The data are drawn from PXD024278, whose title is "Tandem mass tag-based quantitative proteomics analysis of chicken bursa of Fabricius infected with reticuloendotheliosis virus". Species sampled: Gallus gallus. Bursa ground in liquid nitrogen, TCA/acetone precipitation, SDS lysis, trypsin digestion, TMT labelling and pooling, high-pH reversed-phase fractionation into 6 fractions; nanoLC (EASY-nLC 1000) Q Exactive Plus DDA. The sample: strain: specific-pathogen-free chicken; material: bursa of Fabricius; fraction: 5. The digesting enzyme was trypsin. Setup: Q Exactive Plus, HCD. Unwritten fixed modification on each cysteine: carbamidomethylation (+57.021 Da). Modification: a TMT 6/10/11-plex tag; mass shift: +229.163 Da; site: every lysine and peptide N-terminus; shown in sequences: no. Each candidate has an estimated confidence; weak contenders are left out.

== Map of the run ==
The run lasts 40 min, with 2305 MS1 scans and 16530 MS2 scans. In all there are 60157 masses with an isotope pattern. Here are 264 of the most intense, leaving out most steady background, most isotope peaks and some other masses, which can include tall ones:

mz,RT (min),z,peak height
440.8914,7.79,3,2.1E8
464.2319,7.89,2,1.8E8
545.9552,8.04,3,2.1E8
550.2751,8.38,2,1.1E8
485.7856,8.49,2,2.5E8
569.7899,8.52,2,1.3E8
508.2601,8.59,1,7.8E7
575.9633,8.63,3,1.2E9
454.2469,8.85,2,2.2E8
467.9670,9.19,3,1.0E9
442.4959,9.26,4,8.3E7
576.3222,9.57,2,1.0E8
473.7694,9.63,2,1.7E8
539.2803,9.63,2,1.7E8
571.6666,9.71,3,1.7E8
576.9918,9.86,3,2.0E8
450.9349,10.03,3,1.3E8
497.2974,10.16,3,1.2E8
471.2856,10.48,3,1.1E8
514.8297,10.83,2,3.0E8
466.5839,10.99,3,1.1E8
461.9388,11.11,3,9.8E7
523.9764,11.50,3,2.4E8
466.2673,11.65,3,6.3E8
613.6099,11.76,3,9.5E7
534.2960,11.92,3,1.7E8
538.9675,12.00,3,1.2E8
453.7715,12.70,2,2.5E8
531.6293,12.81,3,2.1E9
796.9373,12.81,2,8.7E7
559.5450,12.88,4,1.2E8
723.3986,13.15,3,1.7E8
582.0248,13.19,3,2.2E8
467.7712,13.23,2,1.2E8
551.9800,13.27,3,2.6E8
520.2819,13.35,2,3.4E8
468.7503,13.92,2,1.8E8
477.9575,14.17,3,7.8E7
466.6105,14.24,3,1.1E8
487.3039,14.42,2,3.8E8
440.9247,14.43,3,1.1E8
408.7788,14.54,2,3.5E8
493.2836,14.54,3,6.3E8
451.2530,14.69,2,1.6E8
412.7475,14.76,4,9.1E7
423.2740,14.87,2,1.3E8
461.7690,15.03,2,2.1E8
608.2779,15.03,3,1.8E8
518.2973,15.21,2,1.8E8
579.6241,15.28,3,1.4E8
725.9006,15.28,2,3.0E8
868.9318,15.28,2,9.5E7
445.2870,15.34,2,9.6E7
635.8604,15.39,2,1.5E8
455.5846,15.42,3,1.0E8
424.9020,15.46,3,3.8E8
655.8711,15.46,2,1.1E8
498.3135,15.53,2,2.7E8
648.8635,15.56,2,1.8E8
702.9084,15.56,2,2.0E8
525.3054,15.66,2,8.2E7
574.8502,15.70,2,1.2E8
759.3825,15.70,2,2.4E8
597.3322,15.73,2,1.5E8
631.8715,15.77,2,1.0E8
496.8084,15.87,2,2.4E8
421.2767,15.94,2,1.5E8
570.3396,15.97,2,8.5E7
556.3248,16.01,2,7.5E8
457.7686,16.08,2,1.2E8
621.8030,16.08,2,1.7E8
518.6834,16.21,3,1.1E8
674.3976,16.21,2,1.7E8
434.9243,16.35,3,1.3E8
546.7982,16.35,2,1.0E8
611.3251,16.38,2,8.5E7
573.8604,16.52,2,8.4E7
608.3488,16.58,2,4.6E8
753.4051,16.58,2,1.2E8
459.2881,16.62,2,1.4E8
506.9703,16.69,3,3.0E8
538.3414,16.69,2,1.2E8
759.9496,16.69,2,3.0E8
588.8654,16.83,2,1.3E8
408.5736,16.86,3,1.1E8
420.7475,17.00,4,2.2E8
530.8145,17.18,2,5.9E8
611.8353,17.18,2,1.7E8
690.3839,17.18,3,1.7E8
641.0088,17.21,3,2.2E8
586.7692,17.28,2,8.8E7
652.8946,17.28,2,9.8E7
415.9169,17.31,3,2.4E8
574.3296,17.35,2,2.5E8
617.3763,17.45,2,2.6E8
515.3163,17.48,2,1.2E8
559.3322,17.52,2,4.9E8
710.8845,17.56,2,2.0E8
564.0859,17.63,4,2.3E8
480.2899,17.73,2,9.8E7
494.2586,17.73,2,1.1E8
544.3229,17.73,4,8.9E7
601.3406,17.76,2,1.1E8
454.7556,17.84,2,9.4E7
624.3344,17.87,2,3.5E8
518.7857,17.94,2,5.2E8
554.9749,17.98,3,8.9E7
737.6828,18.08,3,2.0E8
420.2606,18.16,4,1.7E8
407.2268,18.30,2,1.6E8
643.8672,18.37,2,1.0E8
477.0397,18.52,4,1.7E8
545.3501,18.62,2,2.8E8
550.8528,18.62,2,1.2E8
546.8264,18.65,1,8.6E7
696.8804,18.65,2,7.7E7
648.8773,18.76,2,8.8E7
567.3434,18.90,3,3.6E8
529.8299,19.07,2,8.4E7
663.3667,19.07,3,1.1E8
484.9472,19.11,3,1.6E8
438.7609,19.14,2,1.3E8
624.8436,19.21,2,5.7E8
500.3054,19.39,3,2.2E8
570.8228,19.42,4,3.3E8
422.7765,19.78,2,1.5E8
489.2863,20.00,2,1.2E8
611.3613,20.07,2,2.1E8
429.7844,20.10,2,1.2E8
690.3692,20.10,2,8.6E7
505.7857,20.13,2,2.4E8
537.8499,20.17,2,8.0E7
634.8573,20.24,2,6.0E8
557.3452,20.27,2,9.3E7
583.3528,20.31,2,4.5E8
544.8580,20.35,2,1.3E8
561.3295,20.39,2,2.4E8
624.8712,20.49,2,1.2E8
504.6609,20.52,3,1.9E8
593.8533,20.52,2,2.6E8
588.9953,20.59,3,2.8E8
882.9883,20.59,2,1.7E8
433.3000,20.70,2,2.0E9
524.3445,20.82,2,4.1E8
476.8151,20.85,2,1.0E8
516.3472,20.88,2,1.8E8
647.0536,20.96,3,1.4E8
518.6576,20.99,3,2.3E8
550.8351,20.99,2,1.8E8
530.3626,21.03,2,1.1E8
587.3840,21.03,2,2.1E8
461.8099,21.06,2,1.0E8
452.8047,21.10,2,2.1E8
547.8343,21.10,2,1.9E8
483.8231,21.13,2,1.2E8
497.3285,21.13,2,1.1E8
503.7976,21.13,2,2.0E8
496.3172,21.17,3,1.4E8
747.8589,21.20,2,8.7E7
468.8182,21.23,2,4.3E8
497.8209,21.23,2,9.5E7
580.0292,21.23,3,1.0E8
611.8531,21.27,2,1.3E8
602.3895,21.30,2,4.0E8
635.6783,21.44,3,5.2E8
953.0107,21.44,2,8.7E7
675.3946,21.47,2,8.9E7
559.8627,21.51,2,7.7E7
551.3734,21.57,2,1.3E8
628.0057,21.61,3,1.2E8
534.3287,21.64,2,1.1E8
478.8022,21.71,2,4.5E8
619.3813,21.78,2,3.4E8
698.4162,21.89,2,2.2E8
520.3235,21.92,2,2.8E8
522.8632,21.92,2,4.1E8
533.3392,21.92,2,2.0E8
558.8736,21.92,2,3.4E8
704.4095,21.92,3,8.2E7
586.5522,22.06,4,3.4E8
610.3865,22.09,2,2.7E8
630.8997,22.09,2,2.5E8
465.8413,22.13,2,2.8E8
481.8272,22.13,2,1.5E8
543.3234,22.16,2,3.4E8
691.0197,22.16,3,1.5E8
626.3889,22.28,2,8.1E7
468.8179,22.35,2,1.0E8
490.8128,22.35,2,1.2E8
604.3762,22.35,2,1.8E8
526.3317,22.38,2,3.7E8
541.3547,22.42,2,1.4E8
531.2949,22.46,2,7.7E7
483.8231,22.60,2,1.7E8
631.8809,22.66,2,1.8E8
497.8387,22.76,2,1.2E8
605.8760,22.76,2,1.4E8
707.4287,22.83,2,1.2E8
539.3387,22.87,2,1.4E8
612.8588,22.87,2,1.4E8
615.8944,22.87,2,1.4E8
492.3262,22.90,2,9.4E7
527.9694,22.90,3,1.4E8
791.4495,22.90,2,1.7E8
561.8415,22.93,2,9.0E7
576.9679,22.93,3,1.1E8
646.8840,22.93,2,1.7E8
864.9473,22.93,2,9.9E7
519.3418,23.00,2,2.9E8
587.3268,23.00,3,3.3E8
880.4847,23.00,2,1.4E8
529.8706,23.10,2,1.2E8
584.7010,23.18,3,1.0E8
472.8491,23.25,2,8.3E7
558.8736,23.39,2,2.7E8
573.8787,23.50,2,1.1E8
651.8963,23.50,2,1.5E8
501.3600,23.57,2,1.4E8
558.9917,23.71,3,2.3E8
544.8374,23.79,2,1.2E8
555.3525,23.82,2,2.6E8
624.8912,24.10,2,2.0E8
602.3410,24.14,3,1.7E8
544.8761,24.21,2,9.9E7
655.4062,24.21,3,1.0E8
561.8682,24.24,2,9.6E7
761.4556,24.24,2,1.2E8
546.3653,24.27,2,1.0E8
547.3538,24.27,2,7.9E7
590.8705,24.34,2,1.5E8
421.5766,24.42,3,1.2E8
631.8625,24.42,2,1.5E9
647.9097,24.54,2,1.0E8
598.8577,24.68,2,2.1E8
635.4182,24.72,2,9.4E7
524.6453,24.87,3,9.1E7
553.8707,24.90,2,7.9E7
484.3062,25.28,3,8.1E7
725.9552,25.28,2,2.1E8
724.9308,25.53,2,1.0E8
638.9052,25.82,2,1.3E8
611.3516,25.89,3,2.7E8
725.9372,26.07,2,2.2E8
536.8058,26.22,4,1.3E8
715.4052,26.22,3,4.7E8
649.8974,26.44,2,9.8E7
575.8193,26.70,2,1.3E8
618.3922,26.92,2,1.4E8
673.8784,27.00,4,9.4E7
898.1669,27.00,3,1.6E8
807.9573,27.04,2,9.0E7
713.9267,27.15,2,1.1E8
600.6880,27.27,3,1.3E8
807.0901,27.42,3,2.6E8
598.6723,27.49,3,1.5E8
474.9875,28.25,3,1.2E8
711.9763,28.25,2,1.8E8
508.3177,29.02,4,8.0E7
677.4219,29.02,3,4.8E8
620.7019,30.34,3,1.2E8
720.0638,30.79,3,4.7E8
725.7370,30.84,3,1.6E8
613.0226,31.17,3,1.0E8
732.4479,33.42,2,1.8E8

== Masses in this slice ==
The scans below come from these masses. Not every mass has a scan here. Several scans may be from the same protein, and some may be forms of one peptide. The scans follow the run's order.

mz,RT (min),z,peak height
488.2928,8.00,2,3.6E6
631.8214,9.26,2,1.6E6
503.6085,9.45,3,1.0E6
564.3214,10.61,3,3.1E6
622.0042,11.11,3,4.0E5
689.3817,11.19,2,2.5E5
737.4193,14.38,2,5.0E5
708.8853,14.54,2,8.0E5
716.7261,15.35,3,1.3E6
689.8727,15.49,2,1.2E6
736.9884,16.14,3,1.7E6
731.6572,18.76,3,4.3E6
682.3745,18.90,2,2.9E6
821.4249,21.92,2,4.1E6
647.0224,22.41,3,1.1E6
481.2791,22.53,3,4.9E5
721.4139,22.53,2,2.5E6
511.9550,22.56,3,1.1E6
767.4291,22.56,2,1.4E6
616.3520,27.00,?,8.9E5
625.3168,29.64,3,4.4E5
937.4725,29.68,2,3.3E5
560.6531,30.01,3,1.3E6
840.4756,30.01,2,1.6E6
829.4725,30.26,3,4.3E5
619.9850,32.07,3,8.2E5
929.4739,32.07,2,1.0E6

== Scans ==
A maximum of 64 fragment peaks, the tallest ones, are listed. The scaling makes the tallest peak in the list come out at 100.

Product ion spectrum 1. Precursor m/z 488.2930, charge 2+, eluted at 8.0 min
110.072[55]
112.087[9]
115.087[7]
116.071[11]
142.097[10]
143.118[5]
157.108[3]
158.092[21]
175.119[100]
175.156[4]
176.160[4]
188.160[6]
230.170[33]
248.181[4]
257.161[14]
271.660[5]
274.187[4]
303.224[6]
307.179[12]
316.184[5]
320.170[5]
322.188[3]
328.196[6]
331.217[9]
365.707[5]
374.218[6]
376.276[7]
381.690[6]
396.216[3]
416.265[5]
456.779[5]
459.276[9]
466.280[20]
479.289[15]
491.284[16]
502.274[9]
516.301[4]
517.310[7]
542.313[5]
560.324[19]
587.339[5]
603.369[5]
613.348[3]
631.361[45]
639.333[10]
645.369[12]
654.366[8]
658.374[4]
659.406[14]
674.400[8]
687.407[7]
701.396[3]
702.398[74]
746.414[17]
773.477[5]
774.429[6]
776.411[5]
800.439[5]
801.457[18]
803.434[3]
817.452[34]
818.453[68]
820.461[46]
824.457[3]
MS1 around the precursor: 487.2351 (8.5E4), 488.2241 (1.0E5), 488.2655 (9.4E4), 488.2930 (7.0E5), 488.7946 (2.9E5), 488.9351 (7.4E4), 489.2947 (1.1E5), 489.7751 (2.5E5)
Matches:
* TQTAAVR: 0.99
Interpreted peaks:
m/z 112.087: R-NH3 immonium
m/z 157.108: y1-H2O
m/z 158.092: y1-NH3
m/z 175.119: y1
m/z 230.170: intact tag
m/z 257.161: y2-NH3
m/z 274.187: y2
m/z 303.224: a1
m/z 328.196: y3-NH3
m/z 331.217: b1
m/z 416.265: y4
m/z 459.276: b2
m/z 479.289: precursor-H2O(2+)
m/z 517.310: y5
m/z 542.313: b3-H2O
m/z 560.324: b3
m/z 603.369: a4
m/z 613.348: b4-H2O
m/z 631.361: b4
m/z 645.369: y6
m/z 674.400: a5
m/z 702.398: b5

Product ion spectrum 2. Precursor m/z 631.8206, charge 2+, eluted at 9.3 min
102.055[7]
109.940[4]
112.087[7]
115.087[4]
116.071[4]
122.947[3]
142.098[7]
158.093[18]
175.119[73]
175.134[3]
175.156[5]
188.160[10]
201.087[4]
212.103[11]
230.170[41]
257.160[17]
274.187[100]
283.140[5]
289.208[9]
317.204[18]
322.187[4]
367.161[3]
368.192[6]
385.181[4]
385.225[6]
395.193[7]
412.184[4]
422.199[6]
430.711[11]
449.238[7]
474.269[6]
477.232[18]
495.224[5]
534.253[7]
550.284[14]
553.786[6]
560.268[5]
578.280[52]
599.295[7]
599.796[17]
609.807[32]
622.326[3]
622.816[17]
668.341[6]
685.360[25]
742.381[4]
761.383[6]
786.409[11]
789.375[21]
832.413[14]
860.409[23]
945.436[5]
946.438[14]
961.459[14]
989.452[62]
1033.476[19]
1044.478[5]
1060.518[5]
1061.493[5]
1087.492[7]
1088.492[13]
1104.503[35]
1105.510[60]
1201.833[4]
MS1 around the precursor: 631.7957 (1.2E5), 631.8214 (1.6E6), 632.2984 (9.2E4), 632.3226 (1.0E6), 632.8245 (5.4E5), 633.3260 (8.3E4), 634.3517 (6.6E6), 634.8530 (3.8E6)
Matches:
* SCTPNAEVR: 0.99
Interpreted peaks:
m/z 102.055: E immonium
m/z 112.087: R-NH3 immonium
m/z 158.093: y1-NH3
m/z 175.119: y1
m/z 201.087: internal AE
m/z 212.103: internal PN
m/z 230.170: intact tag
m/z 257.160: y2-NH3
m/z 274.187: y2
m/z 283.140: internal PNA
m/z 289.208: a1
m/z 317.204: b1
m/z 412.184: internal PNAE
m/z 449.238: a2
m/z 474.269: y4
m/z 477.232: b2
m/z 550.284: a3
m/z 560.268: b3-H2O
m/z 578.280: b3
m/z 622.816: precursor-H2O(2+)
m/z 668.341: y6-NH3
m/z 685.360: y6
m/z 761.383: a5
m/z 786.409: y7
m/z 789.375: b5
m/z 832.413: a6
m/z 860.409: b6
m/z 946.438: y8
m/z 961.459: a7
m/z 989.452: b7

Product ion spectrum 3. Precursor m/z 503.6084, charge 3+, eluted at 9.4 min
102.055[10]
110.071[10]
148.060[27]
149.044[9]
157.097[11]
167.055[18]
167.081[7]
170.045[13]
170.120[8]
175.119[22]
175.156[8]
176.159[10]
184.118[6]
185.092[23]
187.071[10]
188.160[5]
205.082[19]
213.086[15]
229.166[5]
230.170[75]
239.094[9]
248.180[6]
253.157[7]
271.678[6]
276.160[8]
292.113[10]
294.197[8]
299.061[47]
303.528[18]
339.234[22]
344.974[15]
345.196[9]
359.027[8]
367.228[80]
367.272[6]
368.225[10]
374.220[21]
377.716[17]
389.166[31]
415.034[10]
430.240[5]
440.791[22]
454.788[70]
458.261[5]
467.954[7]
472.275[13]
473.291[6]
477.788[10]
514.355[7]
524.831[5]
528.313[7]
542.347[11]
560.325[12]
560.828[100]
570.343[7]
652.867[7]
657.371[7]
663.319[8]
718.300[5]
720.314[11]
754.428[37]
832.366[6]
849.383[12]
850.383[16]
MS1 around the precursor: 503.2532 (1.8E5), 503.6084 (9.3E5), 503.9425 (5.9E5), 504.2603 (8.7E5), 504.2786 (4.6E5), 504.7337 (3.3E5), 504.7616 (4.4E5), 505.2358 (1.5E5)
Matches:
* HPSKPDPSGE: 0.99
Interpreted peaks:
m/z 102.055: E immonium
m/z 110.071: H immonium
m/z 148.060: y1
m/z 184.118: b1(2+)
m/z 187.071: y2-H2O
m/z 205.082: y2
m/z 230.170: intact tag
m/z 276.160: b3(2+)
m/z 292.113: y3
m/z 339.234: a1
m/z 367.228: b1
m/z 389.166: y4
m/z 454.788: b4(2+)
m/z 542.347: internal PSK
m/z 560.828: b6(2+)
m/z 570.343: internal KPD
m/z 652.867: b8(2+)
m/z 657.371: internal SKPD
m/z 754.428: internal PSKPD

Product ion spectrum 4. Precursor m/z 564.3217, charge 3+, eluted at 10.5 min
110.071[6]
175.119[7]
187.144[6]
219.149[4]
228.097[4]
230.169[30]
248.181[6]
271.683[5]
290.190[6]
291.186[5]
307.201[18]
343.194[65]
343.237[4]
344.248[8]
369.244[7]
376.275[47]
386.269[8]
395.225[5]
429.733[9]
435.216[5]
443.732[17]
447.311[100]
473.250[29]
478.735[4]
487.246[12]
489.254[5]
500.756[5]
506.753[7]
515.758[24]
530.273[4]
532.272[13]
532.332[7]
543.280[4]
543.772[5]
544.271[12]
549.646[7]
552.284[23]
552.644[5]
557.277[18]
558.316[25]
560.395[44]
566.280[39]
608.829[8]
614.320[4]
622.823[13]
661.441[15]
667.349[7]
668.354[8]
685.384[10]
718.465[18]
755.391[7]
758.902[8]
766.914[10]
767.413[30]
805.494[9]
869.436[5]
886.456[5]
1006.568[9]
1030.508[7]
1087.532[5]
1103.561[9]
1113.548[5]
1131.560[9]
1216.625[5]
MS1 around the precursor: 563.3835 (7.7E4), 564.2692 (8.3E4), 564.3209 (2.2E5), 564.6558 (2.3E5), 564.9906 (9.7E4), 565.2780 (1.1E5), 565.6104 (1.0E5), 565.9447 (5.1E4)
Matches:
* RPSDSNSGTLAK: 0.99
Interpreted peaks:
m/z 230.169: intact tag
m/z 343.194: b4(2+)
m/z 376.275: y1
m/z 386.269: b1
m/z 435.216: b6-NH3(2+)
m/z 443.732: b6(2+)
m/z 447.311: y2
m/z 478.735: b7-NH3(2+)
m/z 487.246: b7(2+)
m/z 506.753: b8-H2O(2+)
m/z 515.758: b8(2+)
m/z 557.277: b9-H2O(2+)
m/z 558.316: precursor-H2O(3+)
m/z 560.395: y3
m/z 566.280: b9(2+)
m/z 622.823: b10(2+)
m/z 661.441: y4
m/z 668.354: b4-NH3
m/z 685.384: b4
m/z 718.465: y5
m/z 755.391: b5-NH3
m/z 805.494: y6
m/z 869.436: b6-NH3
m/z 886.456: b6
m/z 1006.568: y8
m/z 1030.508: b8
m/z 1103.561: a9
m/z 1113.548: b9-H2O
m/z 1131.560: b9

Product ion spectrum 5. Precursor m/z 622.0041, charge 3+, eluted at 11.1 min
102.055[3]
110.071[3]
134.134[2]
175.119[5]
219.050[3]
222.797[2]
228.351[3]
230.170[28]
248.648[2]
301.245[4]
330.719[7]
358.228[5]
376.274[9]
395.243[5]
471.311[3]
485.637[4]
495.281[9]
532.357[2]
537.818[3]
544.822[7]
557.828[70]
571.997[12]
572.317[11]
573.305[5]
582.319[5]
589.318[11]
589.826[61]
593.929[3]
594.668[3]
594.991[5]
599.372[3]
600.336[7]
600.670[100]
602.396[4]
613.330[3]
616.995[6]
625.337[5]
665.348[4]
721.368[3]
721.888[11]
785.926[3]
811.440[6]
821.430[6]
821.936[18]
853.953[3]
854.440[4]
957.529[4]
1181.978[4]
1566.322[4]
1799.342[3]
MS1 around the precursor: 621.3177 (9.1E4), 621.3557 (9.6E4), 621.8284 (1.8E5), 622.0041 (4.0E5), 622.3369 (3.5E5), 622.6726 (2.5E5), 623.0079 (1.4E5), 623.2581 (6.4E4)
Matches:
* QLQM(ox)EAEEQRK: 0.80
Interpreted peaks:
m/z 102.055: E immonium
m/z 230.170: intact tag
m/z 330.719: y3(2+)
m/z 358.228: b1
m/z 376.274: y1
m/z 395.243: y4(2+)
m/z 471.311: b2
m/z 495.281: y6(2+)
m/z 599.372: b3
m/z 600.670: precursor-CH4SO(3+)

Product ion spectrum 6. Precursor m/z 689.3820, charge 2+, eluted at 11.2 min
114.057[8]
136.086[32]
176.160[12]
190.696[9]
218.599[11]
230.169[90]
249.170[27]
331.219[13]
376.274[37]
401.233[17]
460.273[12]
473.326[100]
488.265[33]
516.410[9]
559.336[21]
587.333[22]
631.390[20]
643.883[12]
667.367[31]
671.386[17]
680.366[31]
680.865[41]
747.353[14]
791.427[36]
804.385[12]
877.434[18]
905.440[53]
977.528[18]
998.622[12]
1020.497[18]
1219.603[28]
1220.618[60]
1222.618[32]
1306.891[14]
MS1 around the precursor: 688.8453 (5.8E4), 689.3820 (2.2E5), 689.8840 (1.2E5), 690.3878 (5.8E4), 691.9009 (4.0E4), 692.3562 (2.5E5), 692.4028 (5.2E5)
Matches:
* GNSVCGTPK: 0.99
Interpreted peaks:
m/z 230.169: intact tag
m/z 376.274: y1
m/z 401.233: b2
m/z 460.273: a3
m/z 473.326: y2
m/z 488.265: b3
m/z 559.336: a4
m/z 587.333: b4
m/z 631.390: y4
m/z 680.865: precursor-NH3(2+)
m/z 791.427: y5
m/z 804.385: b6
m/z 877.434: a7
m/z 905.440: b7
m/z 977.528: y7

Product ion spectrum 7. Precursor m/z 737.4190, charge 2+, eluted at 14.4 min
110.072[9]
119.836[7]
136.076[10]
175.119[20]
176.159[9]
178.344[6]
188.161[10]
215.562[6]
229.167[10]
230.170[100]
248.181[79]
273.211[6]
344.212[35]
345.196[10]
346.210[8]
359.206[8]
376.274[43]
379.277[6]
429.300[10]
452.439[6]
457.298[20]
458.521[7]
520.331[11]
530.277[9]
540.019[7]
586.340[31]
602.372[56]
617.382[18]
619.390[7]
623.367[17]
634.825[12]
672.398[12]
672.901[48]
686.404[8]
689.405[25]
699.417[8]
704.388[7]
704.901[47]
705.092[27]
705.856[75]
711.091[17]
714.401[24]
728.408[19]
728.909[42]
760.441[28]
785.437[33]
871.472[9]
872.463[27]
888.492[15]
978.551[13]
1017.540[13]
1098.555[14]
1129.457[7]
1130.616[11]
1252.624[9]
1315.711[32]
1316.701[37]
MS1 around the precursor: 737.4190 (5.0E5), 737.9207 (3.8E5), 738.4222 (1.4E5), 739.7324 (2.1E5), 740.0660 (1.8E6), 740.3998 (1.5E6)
Matches:
* NLEQASPEK: 0.99
Interpreted peaks:
m/z 230.170: intact tag
m/z 344.212: b1
m/z 376.274: y1
m/z 429.300: a2
m/z 457.298: b2
m/z 586.340: b3
m/z 602.372: y3
m/z 686.404: a4
m/z 689.405: y4
m/z 714.401: b4
m/z 728.408: precursor-H2O(2+)
m/z 728.909: precursor-NH3(2+)
m/z 760.441: y5
m/z 785.437: b5
m/z 871.472: y6-NH3
m/z 872.463: b6
m/z 888.492: y6
m/z 1017.540: y7
m/z 1098.555: b8
m/z 1130.616: y8

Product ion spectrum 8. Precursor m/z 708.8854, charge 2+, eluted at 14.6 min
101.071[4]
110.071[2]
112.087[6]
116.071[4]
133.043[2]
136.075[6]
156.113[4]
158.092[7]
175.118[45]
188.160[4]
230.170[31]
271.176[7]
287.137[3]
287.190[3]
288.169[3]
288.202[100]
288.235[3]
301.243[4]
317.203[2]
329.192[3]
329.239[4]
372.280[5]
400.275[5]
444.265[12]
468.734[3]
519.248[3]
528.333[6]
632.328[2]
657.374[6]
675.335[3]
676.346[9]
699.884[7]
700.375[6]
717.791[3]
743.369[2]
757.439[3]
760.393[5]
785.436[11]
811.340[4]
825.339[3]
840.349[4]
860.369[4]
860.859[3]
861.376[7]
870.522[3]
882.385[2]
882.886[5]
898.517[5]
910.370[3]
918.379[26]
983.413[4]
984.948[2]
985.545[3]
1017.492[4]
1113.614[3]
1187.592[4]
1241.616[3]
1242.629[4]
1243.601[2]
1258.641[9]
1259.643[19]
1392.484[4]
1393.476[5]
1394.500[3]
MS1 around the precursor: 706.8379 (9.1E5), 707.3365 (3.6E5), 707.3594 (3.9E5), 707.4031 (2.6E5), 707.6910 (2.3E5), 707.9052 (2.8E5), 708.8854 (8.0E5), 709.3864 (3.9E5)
Matches:
* GLQEQLSQER: 0.99
Interpreted peaks:
m/z 101.071: Q immonium
m/z 112.087: R-NH3 immonium
m/z 158.092: y1-NH3
m/z 175.118: y1
m/z 230.170: intact tag
m/z 287.137: y2-NH3
m/z 287.190: b1
m/z 372.280: a2
m/z 400.275: b2
m/z 519.248: y4
m/z 528.333: b3
m/z 632.328: y5
m/z 657.374: b4
m/z 699.884: precursor-H2O(2+)
m/z 700.375: precursor-NH3(2+)
m/z 743.369: y6-NH3
m/z 757.439: a5
m/z 760.393: y6
m/z 785.436: b5
m/z 870.522: a6
m/z 898.517: b6
m/z 985.545: b7
m/z 1017.492: y8
m/z 1113.614: b8

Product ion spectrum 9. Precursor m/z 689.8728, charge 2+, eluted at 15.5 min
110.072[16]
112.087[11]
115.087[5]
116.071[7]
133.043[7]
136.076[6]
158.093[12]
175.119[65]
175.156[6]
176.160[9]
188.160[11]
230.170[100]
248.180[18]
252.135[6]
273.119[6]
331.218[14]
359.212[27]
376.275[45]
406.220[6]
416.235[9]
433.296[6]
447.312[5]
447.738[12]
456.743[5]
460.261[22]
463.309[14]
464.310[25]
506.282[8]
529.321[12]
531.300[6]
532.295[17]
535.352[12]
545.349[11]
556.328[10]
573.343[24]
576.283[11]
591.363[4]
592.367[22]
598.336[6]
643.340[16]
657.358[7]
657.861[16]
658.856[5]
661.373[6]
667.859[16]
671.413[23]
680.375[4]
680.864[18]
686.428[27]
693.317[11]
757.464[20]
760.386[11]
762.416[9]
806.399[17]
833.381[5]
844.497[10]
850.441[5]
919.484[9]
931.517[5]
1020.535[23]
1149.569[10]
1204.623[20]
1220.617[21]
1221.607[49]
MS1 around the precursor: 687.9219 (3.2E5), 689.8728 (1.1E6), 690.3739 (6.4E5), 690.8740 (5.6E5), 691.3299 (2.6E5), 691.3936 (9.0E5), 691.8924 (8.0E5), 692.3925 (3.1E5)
Matches:
* ETILASSGTDR: 0.99
Interpreted peaks:
m/z 112.087: R-NH3 immonium
m/z 158.093: y1-NH3
m/z 175.119: y1
m/z 230.170: intact tag
m/z 273.119: y2-NH3
m/z 331.218: a1
m/z 359.212: b1
m/z 460.261: b2
m/z 545.349: a3
m/z 573.343: b3
m/z 680.864: precursor-H2O(2+)
m/z 686.428: b4
m/z 693.317: y7
m/z 757.464: b5
m/z 806.399: y8
m/z 844.497: b6
m/z 919.484: y9
m/z 1020.535: y10
m/z 1204.623: b10

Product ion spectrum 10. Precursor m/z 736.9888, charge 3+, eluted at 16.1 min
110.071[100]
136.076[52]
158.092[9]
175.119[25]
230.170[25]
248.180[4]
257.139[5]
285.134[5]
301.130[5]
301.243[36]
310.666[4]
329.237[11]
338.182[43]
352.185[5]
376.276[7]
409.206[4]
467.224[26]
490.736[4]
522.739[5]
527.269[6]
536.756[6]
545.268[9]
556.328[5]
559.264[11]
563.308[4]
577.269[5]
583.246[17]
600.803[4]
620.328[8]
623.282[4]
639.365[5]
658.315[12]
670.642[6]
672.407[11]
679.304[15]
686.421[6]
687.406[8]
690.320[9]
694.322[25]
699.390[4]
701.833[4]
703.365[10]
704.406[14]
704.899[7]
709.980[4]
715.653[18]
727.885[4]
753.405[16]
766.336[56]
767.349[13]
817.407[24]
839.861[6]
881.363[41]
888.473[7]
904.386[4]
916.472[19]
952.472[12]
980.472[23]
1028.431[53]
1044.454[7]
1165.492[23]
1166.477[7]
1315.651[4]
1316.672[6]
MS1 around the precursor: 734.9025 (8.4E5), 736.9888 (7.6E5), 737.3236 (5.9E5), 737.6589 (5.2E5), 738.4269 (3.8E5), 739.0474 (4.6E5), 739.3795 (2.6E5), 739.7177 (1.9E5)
Matches:
* VM(ox)SGM(ox)NYHFDSPDEYR: 0.99
Interpreted peaks:
m/z 110.071: H immonium
m/z 136.076: Y immonium
m/z 158.092: y1-NH3
m/z 175.119: y1
m/z 230.170: intact tag
m/z 257.139: internal HF-CO
m/z 285.134: internal HF
m/z 301.130: internal YH
m/z 301.243: a1
m/z 329.237: b1
m/z 338.182: y2
m/z 467.224: y3
m/z 556.328: b4-CH4SO
m/z 563.308: b3
m/z 583.246: y9(2+)
m/z 620.328: b4
m/z 679.304: y5
m/z 703.365: b5-CH4SO
m/z 715.653: precursor-CH4SO(3+)
m/z 766.336: y6
m/z 817.407: b6-CH4SO
m/z 881.363: y7
m/z 980.472: b7-CH4SO
m/z 1028.431: y8
m/z 1165.492: y9

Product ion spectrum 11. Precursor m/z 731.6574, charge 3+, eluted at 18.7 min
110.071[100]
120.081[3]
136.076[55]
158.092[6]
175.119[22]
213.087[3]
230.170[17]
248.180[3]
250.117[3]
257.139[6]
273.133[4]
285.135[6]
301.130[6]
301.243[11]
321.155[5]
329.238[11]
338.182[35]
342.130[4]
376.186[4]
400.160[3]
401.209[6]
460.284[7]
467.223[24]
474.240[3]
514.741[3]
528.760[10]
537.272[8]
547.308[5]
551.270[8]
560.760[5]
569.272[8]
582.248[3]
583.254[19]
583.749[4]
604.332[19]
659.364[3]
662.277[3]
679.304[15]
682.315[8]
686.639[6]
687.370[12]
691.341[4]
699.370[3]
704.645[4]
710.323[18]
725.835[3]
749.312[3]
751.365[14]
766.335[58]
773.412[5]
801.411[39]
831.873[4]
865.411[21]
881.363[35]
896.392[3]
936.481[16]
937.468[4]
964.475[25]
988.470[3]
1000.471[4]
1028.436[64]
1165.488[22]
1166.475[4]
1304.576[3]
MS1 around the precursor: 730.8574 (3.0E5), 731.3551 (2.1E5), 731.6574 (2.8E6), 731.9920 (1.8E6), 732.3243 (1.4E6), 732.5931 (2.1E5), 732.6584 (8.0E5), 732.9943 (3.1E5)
Against scan 10, the neutral mass is about 15.99 Da lighter. Recurring here: scan 10's y1, y2, y3, y5, y6, y7, y8 and y9. Shifted by that mass: scan 10's b3 to 547.308, b4 to 604.332.
Matches:
* VMSGM(ox)NYHFDSPDEYR: 0.99
Interpreted peaks:
m/z 110.071: H immonium
m/z 120.081: F immonium
m/z 136.076: Y immonium
m/z 158.092: y1-NH3
m/z 175.119: y1
m/z 213.087: internal PD
m/z 230.170: intact tag
m/z 257.139: internal HF-CO
m/z 273.133: internal YH-CO
m/z 285.135: internal HF
m/z 301.130: internal YH
m/z 301.243: a1
m/z 321.155: y2-NH3
m/z 329.238: b1
m/z 338.182: y2
m/z 342.130: internal PDE
m/z 400.160: internal HFD
m/z 467.223: y3
m/z 547.308: b3
m/z 582.248: y4
m/z 604.332: b4
m/z 662.277: y5-NH3
m/z 679.304: y5
m/z 687.370: b5-CH4SO
m/z 710.323: precursor-CH4SO(3+)
m/z 749.312: y6-NH3
m/z 751.365: b5
m/z 766.335: y6
m/z 801.411: b6-CH4SO
m/z 865.411: b6
m/z 881.363: y7
m/z 964.475: b7-CH4SO
m/z 1028.436: y8
m/z 1165.488: y9

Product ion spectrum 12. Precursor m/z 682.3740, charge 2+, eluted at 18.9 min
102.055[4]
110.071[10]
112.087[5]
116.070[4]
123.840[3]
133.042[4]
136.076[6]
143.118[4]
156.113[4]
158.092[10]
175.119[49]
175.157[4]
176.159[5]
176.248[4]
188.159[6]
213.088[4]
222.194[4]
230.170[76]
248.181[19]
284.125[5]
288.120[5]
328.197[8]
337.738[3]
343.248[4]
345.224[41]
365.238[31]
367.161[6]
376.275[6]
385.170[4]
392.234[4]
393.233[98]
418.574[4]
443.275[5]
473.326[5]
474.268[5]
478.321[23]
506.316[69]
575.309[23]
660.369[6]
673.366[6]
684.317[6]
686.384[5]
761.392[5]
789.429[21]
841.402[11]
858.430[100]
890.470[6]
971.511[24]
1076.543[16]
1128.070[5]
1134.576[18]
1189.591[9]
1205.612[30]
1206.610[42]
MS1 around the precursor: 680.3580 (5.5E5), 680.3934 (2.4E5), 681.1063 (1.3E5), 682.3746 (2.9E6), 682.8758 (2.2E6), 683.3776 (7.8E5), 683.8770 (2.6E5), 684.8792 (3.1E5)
Matches:
* YIPGETEGIR: 0.99
Interpreted peaks:
m/z 102.055: E immonium
m/z 112.087: R-NH3 immonium
m/z 136.076: Y immonium
m/z 158.092: y1-NH3
m/z 175.119: y1
m/z 230.170: intact tag
m/z 284.125: internal PGE
m/z 288.120: internal GET
m/z 328.197: y3-NH3
m/z 345.224: y3
m/z 365.238: a1
m/z 385.170: internal PGET
m/z 393.233: b1
m/z 474.268: y4
m/z 478.321: a2
m/z 506.316: b2
m/z 575.309: y5
m/z 673.366: precursor-H2O(2+)
m/z 789.429: b5
m/z 841.402: y8-NH3
m/z 858.430: y8
m/z 890.470: b6
m/z 971.511: y9
m/z 1076.543: b8

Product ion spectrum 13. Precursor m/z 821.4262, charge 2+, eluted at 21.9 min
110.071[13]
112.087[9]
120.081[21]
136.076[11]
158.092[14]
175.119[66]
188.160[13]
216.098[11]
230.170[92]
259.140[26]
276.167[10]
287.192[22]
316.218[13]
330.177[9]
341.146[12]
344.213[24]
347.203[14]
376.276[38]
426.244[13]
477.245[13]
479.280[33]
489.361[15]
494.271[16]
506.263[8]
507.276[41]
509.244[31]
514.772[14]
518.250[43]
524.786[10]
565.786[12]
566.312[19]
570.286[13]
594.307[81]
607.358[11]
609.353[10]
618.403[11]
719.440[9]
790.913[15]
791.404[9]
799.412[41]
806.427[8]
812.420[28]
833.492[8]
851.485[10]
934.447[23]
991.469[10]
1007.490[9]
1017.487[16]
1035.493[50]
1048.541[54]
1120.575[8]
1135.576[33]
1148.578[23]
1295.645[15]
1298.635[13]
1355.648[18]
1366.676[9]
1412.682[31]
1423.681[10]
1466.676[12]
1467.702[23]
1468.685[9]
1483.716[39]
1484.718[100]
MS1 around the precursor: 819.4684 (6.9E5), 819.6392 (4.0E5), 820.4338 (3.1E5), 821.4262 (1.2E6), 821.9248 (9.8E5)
Matches:
* GGYSPENTIFATR: 0.99
Interpreted peaks:
m/z 112.087: R-NH3 immonium
m/z 120.081: F immonium
m/z 136.076: Y immonium
m/z 158.092: y1-NH3
m/z 175.119: y1
m/z 216.098: internal NT
m/z 230.170: intact tag
m/z 259.140: y2-NH3
m/z 276.167: y2
m/z 287.192: b1
m/z 316.218: a2
m/z 330.177: y3-NH3
m/z 341.146: internal PEN
m/z 344.213: b2
m/z 347.203: y3
m/z 477.245: y4-NH3
m/z 479.280: a3
m/z 494.271: y4
m/z 507.276: b3
m/z 566.312: a4
m/z 594.307: b4
m/z 607.358: y5
m/z 812.420: precursor-H2O(2+)
m/z 934.447: b7
m/z 1017.487: b8-H2O
m/z 1035.493: b8
m/z 1048.541: y9
m/z 1120.575: a9
m/z 1135.576: y10
m/z 1148.578: b9
m/z 1295.645: b10
m/z 1298.635: y11
m/z 1355.648: y12
m/z 1366.676: b11

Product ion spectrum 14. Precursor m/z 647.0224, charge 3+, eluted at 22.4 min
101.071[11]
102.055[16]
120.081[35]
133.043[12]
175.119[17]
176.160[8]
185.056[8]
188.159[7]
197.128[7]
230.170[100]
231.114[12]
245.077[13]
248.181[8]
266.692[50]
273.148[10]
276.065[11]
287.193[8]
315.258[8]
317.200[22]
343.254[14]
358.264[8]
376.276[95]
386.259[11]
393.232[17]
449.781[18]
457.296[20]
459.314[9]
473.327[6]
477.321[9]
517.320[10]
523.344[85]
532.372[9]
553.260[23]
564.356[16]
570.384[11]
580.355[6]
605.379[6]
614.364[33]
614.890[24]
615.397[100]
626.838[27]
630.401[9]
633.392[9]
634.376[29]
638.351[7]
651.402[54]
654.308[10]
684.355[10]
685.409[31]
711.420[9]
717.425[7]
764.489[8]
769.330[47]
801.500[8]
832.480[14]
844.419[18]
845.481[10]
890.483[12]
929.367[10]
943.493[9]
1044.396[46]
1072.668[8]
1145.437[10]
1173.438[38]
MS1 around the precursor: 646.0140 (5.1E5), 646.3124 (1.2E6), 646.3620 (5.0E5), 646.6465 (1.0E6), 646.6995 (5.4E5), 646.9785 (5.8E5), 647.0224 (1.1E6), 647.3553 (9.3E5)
Matches:
* ISSISQPGNDFSTK: 0.99
Interpreted peaks:
m/z 101.071: Q immonium
m/z 120.081: F immonium
m/z 230.170: intact tag
m/z 315.258: a1
m/z 343.254: b1
m/z 358.264: y1-H2O
m/z 376.276: y1
m/z 459.314: y2-H2O
m/z 477.321: y2
m/z 517.320: b3
m/z 564.356: y3
m/z 630.401: b4
m/z 711.420: y4
m/z 717.425: b5
m/z 845.481: b6

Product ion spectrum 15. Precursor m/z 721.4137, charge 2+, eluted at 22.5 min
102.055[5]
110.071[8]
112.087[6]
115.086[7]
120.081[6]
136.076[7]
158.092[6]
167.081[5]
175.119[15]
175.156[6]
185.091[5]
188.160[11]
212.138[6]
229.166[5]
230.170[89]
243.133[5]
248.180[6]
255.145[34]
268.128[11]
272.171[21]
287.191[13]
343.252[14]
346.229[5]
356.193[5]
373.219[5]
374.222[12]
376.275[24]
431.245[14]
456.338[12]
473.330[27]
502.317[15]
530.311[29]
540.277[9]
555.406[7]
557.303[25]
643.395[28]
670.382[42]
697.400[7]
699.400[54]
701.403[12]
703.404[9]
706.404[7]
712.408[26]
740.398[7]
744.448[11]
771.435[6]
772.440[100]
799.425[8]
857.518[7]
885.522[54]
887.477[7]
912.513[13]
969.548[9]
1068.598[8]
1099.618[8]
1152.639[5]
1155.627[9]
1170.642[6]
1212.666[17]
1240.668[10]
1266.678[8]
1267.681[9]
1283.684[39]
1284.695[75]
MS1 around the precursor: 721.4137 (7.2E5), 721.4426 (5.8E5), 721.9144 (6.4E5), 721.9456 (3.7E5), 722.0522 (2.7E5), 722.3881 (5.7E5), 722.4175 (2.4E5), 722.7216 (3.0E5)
Matches:
* GSGVLELPSTPR: 0.99
Interpreted peaks:
m/z 102.055: E immonium
m/z 112.087: R-NH3 immonium
m/z 158.092: y1-NH3
m/z 167.081: internal PS-H2O
m/z 175.119: y1
m/z 185.091: internal PS
m/z 230.170: intact tag
m/z 243.133: internal LE
m/z 255.145: y2-NH3
m/z 272.171: y2
m/z 287.191: b1
m/z 346.229: a2
m/z 356.193: y3-NH3
m/z 373.219: y3
m/z 374.222: b2
m/z 431.245: b3
m/z 502.317: a4
m/z 530.311: b4
m/z 540.277: y5-NH3
m/z 557.303: y5
m/z 643.395: b5
m/z 670.382: y6
m/z 712.408: precursor-H2O(2+)
m/z 744.448: a6
m/z 772.440: b6
m/z 799.425: y7
m/z 885.522: b7
m/z 912.513: y8
m/z 1068.598: y10
m/z 1152.639: b10-H2O
m/z 1155.627: y11
m/z 1170.642: b10

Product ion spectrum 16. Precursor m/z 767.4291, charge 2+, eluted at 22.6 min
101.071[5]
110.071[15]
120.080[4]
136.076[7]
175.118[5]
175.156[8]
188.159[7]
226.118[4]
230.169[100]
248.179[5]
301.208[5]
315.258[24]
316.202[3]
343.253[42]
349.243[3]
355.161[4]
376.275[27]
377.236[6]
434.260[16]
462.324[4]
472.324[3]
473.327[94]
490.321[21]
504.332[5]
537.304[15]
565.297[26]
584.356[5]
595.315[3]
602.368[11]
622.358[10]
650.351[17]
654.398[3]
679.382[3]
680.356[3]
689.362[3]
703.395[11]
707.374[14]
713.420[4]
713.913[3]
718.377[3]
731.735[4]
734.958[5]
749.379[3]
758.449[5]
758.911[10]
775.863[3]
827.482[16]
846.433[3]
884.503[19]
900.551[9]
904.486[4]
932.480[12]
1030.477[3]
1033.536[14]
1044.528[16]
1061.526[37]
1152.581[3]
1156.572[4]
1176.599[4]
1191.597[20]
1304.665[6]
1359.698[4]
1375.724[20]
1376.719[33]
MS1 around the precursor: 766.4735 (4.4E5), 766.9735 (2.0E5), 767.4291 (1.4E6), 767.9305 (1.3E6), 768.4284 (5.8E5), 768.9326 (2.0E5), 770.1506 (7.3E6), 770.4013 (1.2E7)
Matches:
* LFCGPQEPK: 0.99
Interpreted peaks:
m/z 101.071: Q immonium
m/z 120.080: F immonium
m/z 226.118: internal PQ
m/z 230.169: intact tag
m/z 315.258: a1
m/z 343.253: b1
m/z 355.161: internal PQE
m/z 376.275: y1
m/z 462.324: a2
m/z 473.327: y2
m/z 490.321: b2
m/z 584.356: y3-H2O
m/z 602.368: y3
m/z 622.358: a3
m/z 650.351: b3
m/z 679.382: a4
m/z 689.362: b4-H2O
m/z 707.374: b4
m/z 758.911: precursor-NH3(2+)
m/z 827.482: y5
m/z 884.503: y6
m/z 904.486: a6
m/z 932.480: b6
m/z 1033.536: a7
m/z 1044.528: y7
m/z 1061.526: b7
m/z 1191.597: y8

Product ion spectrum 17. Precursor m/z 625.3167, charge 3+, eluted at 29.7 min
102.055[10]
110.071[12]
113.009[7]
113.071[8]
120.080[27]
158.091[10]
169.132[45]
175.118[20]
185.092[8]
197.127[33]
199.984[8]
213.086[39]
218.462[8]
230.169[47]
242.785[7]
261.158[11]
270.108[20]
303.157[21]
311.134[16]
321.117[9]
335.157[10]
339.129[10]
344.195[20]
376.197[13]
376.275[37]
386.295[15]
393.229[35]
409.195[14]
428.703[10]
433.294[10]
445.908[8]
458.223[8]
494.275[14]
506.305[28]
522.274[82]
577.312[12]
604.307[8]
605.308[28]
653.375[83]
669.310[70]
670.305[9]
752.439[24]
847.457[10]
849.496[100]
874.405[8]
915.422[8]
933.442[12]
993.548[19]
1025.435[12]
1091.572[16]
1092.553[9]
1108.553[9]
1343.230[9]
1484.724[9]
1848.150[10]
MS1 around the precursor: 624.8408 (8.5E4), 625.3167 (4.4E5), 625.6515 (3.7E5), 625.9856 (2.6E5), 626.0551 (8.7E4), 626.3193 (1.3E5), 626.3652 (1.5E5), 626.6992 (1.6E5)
Matches:
* YEM(ox)PN(deam)GSPVFIAFR: 0.90
Interpreted peaks:
m/z 102.055: E immonium
m/z 120.080: F immonium
m/z 158.091: y1-NH3
m/z 169.132: internal PV-CO
m/z 175.118: y1
m/z 185.092: internal SP
m/z 197.127: internal PV
m/z 213.086: internal PN(deam)
m/z 230.169: intact tag
m/z 261.158: internal FI
m/z 270.108: internal PN(deam)G
m/z 344.195: internal PVF
m/z 376.197: y3-NH3
m/z 393.229: b1
m/z 494.275: a2
m/z 506.305: y4
m/z 522.274: b2
m/z 605.308: b3-CH4SO
m/z 653.375: y5
m/z 669.310: b3
m/z 752.439: y6
m/z 849.496: y7
m/z 874.405: b6-CH4SO
m/z 993.548: y9
m/z 1025.435: b7

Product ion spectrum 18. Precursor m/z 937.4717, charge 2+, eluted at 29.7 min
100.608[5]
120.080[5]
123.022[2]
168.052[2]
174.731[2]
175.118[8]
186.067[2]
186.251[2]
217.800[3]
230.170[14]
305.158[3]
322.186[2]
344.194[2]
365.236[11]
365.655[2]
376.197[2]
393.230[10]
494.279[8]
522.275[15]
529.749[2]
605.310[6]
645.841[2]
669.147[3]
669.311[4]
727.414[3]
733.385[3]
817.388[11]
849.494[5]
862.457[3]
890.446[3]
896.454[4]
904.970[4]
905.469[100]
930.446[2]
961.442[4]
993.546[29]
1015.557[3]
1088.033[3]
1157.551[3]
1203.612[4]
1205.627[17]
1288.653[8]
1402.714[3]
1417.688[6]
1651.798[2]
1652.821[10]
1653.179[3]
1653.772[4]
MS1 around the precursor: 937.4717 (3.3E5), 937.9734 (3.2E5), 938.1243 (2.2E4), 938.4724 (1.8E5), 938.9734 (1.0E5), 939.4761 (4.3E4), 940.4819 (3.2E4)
The same neutral mass as scan 17, at another charge and at about the same time. The peaks in common include scan 17's b1, b2, b3, y1, y7 and y9.
Matches:
* YEM(ox)PN(deam)GSPVFIAFR: 0.90
Interpreted peaks:
m/z 120.080: F immonium
m/z 175.118: y1
m/z 230.170: intact tag
m/z 305.158: y2-NH3
m/z 322.186: y2
m/z 344.194: internal PVF
m/z 365.236: a1
m/z 376.197: y3-NH3
m/z 393.230: b1
m/z 494.279: a2
m/z 522.275: b2
m/z 605.310: b3-CH4SO
m/z 669.311: b3
m/z 817.388: b5-CH4SO
m/z 849.494: y7
m/z 905.469: precursor-CH4SO(2+)
m/z 961.442: b7-CH4SO
m/z 993.546: y9
m/z 1205.627: y11

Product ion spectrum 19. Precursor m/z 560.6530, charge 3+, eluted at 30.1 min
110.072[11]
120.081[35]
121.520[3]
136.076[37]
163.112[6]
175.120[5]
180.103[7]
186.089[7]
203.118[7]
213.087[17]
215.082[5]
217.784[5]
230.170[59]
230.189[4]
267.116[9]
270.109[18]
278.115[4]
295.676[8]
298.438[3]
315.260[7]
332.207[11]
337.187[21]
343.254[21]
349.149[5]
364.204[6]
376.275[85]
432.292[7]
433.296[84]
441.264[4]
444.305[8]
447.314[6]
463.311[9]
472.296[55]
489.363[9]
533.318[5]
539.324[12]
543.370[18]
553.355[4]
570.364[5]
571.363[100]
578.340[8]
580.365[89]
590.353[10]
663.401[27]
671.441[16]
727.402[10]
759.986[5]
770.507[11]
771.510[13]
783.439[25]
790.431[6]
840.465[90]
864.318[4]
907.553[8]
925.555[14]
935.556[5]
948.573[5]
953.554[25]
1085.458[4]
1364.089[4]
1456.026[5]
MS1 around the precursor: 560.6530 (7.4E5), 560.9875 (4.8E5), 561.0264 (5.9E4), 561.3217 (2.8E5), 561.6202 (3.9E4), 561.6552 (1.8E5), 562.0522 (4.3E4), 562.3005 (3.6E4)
Matches:
* LEVPDGLM(ox)FGK: 0.99
Interpreted peaks:
m/z 120.081: F immonium
m/z 213.087: internal PD
m/z 230.170: intact tag
m/z 270.109: internal PDG
m/z 315.260: a1
m/z 332.207: y4-CH4SO(2+)
m/z 343.254: b1
m/z 364.204: y4(2+)
m/z 376.275: y1
m/z 433.296: y2
m/z 444.305: a2
m/z 472.296: b2
m/z 543.370: a3
m/z 553.355: b3-H2O
m/z 571.363: b3
m/z 580.365: y3
m/z 663.401: y4-CH4SO
m/z 727.402: y4
m/z 783.439: b5
m/z 840.465: b6
m/z 925.555: a7
m/z 953.554: b7

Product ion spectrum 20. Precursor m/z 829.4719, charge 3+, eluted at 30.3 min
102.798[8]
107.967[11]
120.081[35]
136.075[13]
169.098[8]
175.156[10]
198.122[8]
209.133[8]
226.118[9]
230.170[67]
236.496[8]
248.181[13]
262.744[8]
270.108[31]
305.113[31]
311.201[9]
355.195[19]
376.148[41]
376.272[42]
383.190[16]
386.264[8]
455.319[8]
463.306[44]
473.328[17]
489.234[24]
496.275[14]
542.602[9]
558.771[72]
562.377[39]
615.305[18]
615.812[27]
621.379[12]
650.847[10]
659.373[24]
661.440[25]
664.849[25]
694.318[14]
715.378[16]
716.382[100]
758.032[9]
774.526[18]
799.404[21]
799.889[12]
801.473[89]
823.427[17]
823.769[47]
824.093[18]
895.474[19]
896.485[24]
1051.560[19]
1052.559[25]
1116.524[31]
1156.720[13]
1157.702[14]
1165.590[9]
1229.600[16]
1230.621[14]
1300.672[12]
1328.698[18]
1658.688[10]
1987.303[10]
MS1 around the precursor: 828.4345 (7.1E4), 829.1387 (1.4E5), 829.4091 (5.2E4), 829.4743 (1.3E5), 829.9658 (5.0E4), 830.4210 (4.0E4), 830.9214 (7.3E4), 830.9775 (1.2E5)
Matches:
* EREEDIDLVPGDILVVSK with an M+2 precursor: 0.99
Interpreted peaks:
m/z 230.170: intact tag
m/z 270.108: internal PGD
m/z 376.272: y1
m/z 383.190: internal PGDI
m/z 463.306: y2
m/z 496.275: internal PGDIL
m/z 558.771: b7(2+)
m/z 562.377: y3
m/z 615.305: b8(2+)
m/z 615.812: b8(2+) M+1
m/z 661.440: y4
m/z 664.849: b9(2+)
m/z 774.526: y5
m/z 799.404: b12(2+)
m/z 1116.524: b7
m/z 1156.720: y9
m/z 1229.600: b8
m/z 1328.698: b9

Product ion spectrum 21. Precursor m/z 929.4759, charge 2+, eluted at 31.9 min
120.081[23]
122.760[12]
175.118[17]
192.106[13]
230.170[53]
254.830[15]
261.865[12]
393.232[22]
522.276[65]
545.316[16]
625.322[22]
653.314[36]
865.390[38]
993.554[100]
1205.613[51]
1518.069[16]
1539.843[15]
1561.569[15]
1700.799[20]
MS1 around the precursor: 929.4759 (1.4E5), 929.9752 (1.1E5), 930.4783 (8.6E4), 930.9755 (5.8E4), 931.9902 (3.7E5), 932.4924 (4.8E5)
Against scan 17, the neutral mass is about 15.99 Da lighter. Shared peaks include scan 17's b1, b2, y1 and y9. Moved by the same mass: scan 17's b3 to 653.314.
Matches:
* YEMPN(deam)GSPVFIAFR: 0.60
Interpreted peaks:
m/z 120.081: F immonium
m/z 175.118: y1
m/z 230.170: intact tag
m/z 393.232: b1
m/z 522.276: b2
m/z 625.322: a3
m/z 653.314: b3
m/z 865.390: b5
m/z 993.554: y9
m/z 1205.613: y11

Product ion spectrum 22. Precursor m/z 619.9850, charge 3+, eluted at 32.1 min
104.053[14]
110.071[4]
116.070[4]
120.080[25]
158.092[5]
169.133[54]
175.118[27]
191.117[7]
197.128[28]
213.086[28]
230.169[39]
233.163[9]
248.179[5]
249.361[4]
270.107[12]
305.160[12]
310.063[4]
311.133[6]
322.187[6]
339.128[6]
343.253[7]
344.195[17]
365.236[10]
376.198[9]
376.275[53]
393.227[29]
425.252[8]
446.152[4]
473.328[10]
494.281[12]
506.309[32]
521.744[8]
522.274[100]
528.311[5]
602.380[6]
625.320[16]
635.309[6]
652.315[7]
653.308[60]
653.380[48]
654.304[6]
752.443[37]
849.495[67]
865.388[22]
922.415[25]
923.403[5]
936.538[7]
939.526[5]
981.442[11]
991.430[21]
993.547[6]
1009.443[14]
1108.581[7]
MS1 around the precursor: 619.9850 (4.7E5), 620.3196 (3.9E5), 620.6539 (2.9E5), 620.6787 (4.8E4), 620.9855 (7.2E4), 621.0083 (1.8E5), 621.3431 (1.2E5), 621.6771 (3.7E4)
Compared with scan 17, this peptide measures about 16.00 Da lighter. Recurring here: that scan's b1, b2, y1, y4, y5, y6, y7 and y9. Moved by the same mass: scan 17's b3 to 653.308, b7 to 1009.443.
Matches:
* YEMPN(deam)GSPVFIAFR: 0.98
Interpreted peaks:
m/z 104.053: M immonium
m/z 120.080: F immonium
m/z 158.092: y1-NH3
m/z 169.133: internal PV-CO
m/z 175.118: y1
m/z 197.128: internal PV
m/z 213.086: internal PN(deam)
m/z 230.169: intact tag
m/z 270.107: internal PN(deam)G
m/z 305.160: y2-NH3
m/z 322.187: y2
m/z 344.195: internal PVF
m/z 365.236: a1
m/z 376.198: y3-NH3
m/z 393.227: b1
m/z 425.252: y7(2+)
m/z 494.281: a2
m/z 506.309: y4
m/z 522.274: b2
m/z 625.320: a3
m/z 635.309: b3-H2O
m/z 653.308: b3
m/z 653.380: y5
m/z 752.443: y6
m/z 849.495: y7
m/z 865.388: b5
m/z 922.415: b6
m/z 936.538: y8
m/z 991.430: b7-H2O
m/z 993.547: y9
m/z 1009.443: b7
m/z 1108.581: y10

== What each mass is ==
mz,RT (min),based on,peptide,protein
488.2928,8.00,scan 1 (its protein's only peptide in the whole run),TQTAAVR,FLOT2 (rests on one peptide)
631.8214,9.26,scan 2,SCTPNAEVR,SETD5
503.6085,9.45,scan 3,HPSKPDPSGE,RBBP4 (or a close relative)
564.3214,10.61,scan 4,RPSDSNSGTLAK,ARID4A
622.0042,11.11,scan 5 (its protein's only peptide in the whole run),QLQM(ox)EAEEQRK (uncertain),"LRRC47, if the peptide is right (rests on one peptide)"
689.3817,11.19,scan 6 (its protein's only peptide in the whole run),GNSVCGTPK,INO80 (rests on one peptide)
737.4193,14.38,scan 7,NLEQASPEK,ARID4A
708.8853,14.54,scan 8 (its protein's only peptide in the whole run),GLQEQLSQER,SOGA1 (rests on one peptide)
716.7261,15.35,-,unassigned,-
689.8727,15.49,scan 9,ETILASSGTDR,RBBP4 (or a close relative)
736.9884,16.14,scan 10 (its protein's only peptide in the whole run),VM(ox)SGM(ox)NYHFDSPDEYR,PRNP (rests on one peptide)
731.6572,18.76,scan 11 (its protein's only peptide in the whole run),VMSGM(ox)NYHFDSPDEYR,PRNP (rests on one peptide)
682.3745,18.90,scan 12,YIPGETEGIR,ALCAM
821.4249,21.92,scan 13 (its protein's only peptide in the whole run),GGYSPENTIFATR,PBDC1 (rests on one peptide)
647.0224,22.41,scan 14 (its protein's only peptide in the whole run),ISSISQPGNDFSTK,angiopoietin-2 (rests on one peptide)
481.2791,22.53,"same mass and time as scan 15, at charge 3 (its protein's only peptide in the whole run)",GSGVLELPSTPR,GTF3C5 (rests on one peptide)
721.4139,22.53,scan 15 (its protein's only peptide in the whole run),GSGVLELPSTPR,GTF3C5 (rests on one peptide)
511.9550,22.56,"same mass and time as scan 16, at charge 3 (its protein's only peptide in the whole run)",LFCGPQEPK,POP1 (rests on one peptide)
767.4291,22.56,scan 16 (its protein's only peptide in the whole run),LFCGPQEPK,POP1 (rests on one peptide)
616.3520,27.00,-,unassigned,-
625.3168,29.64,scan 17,YEM(ox)PN(deam)GSPVFIAFR,ALCAM
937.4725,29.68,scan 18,YEM(ox)PN(deam)GSPVFIAFR,ALCAM
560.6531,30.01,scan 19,LEVPDGLM(ox)FGK,ALCAM
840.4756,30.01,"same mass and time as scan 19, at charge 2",LEVPDGLM(ox)FGK,ALCAM
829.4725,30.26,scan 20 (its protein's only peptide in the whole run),EREEDIDLVPGDILVVSK with an M+2 precursor,PIK3R2 (rests on one peptide)
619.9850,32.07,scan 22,YEMPN(deam)GSPVFIAFR,ALCAM
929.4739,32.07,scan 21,YEMPN(deam)GSPVFIAFR (uncertain),"ALCAM, if the peptide is right"

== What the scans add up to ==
- Scans 3 and 9: 2 peptides of Histone-binding protein RBBP4 (RBBP4, Q9W7I5). These scans cover residues 157-166 and 330-340 of its 425 residues. Each could also come from a close relative.
- Scans 4 and 7: 2 peptides of AT-rich interactive domain-containing protein 4A (ARID4A, A0A8V0Z0L9). These scans cover residues 897-905 and 1110-1121 of its 1296 residues.
- Scans 12, 17, 18, 19 and 22: 3 peptides of CD166 antigen (ALCAM, P42292). These scans cover residues 51-61, 64-77 and 290-299 of its 588 residues. Scan 21 may belong here too.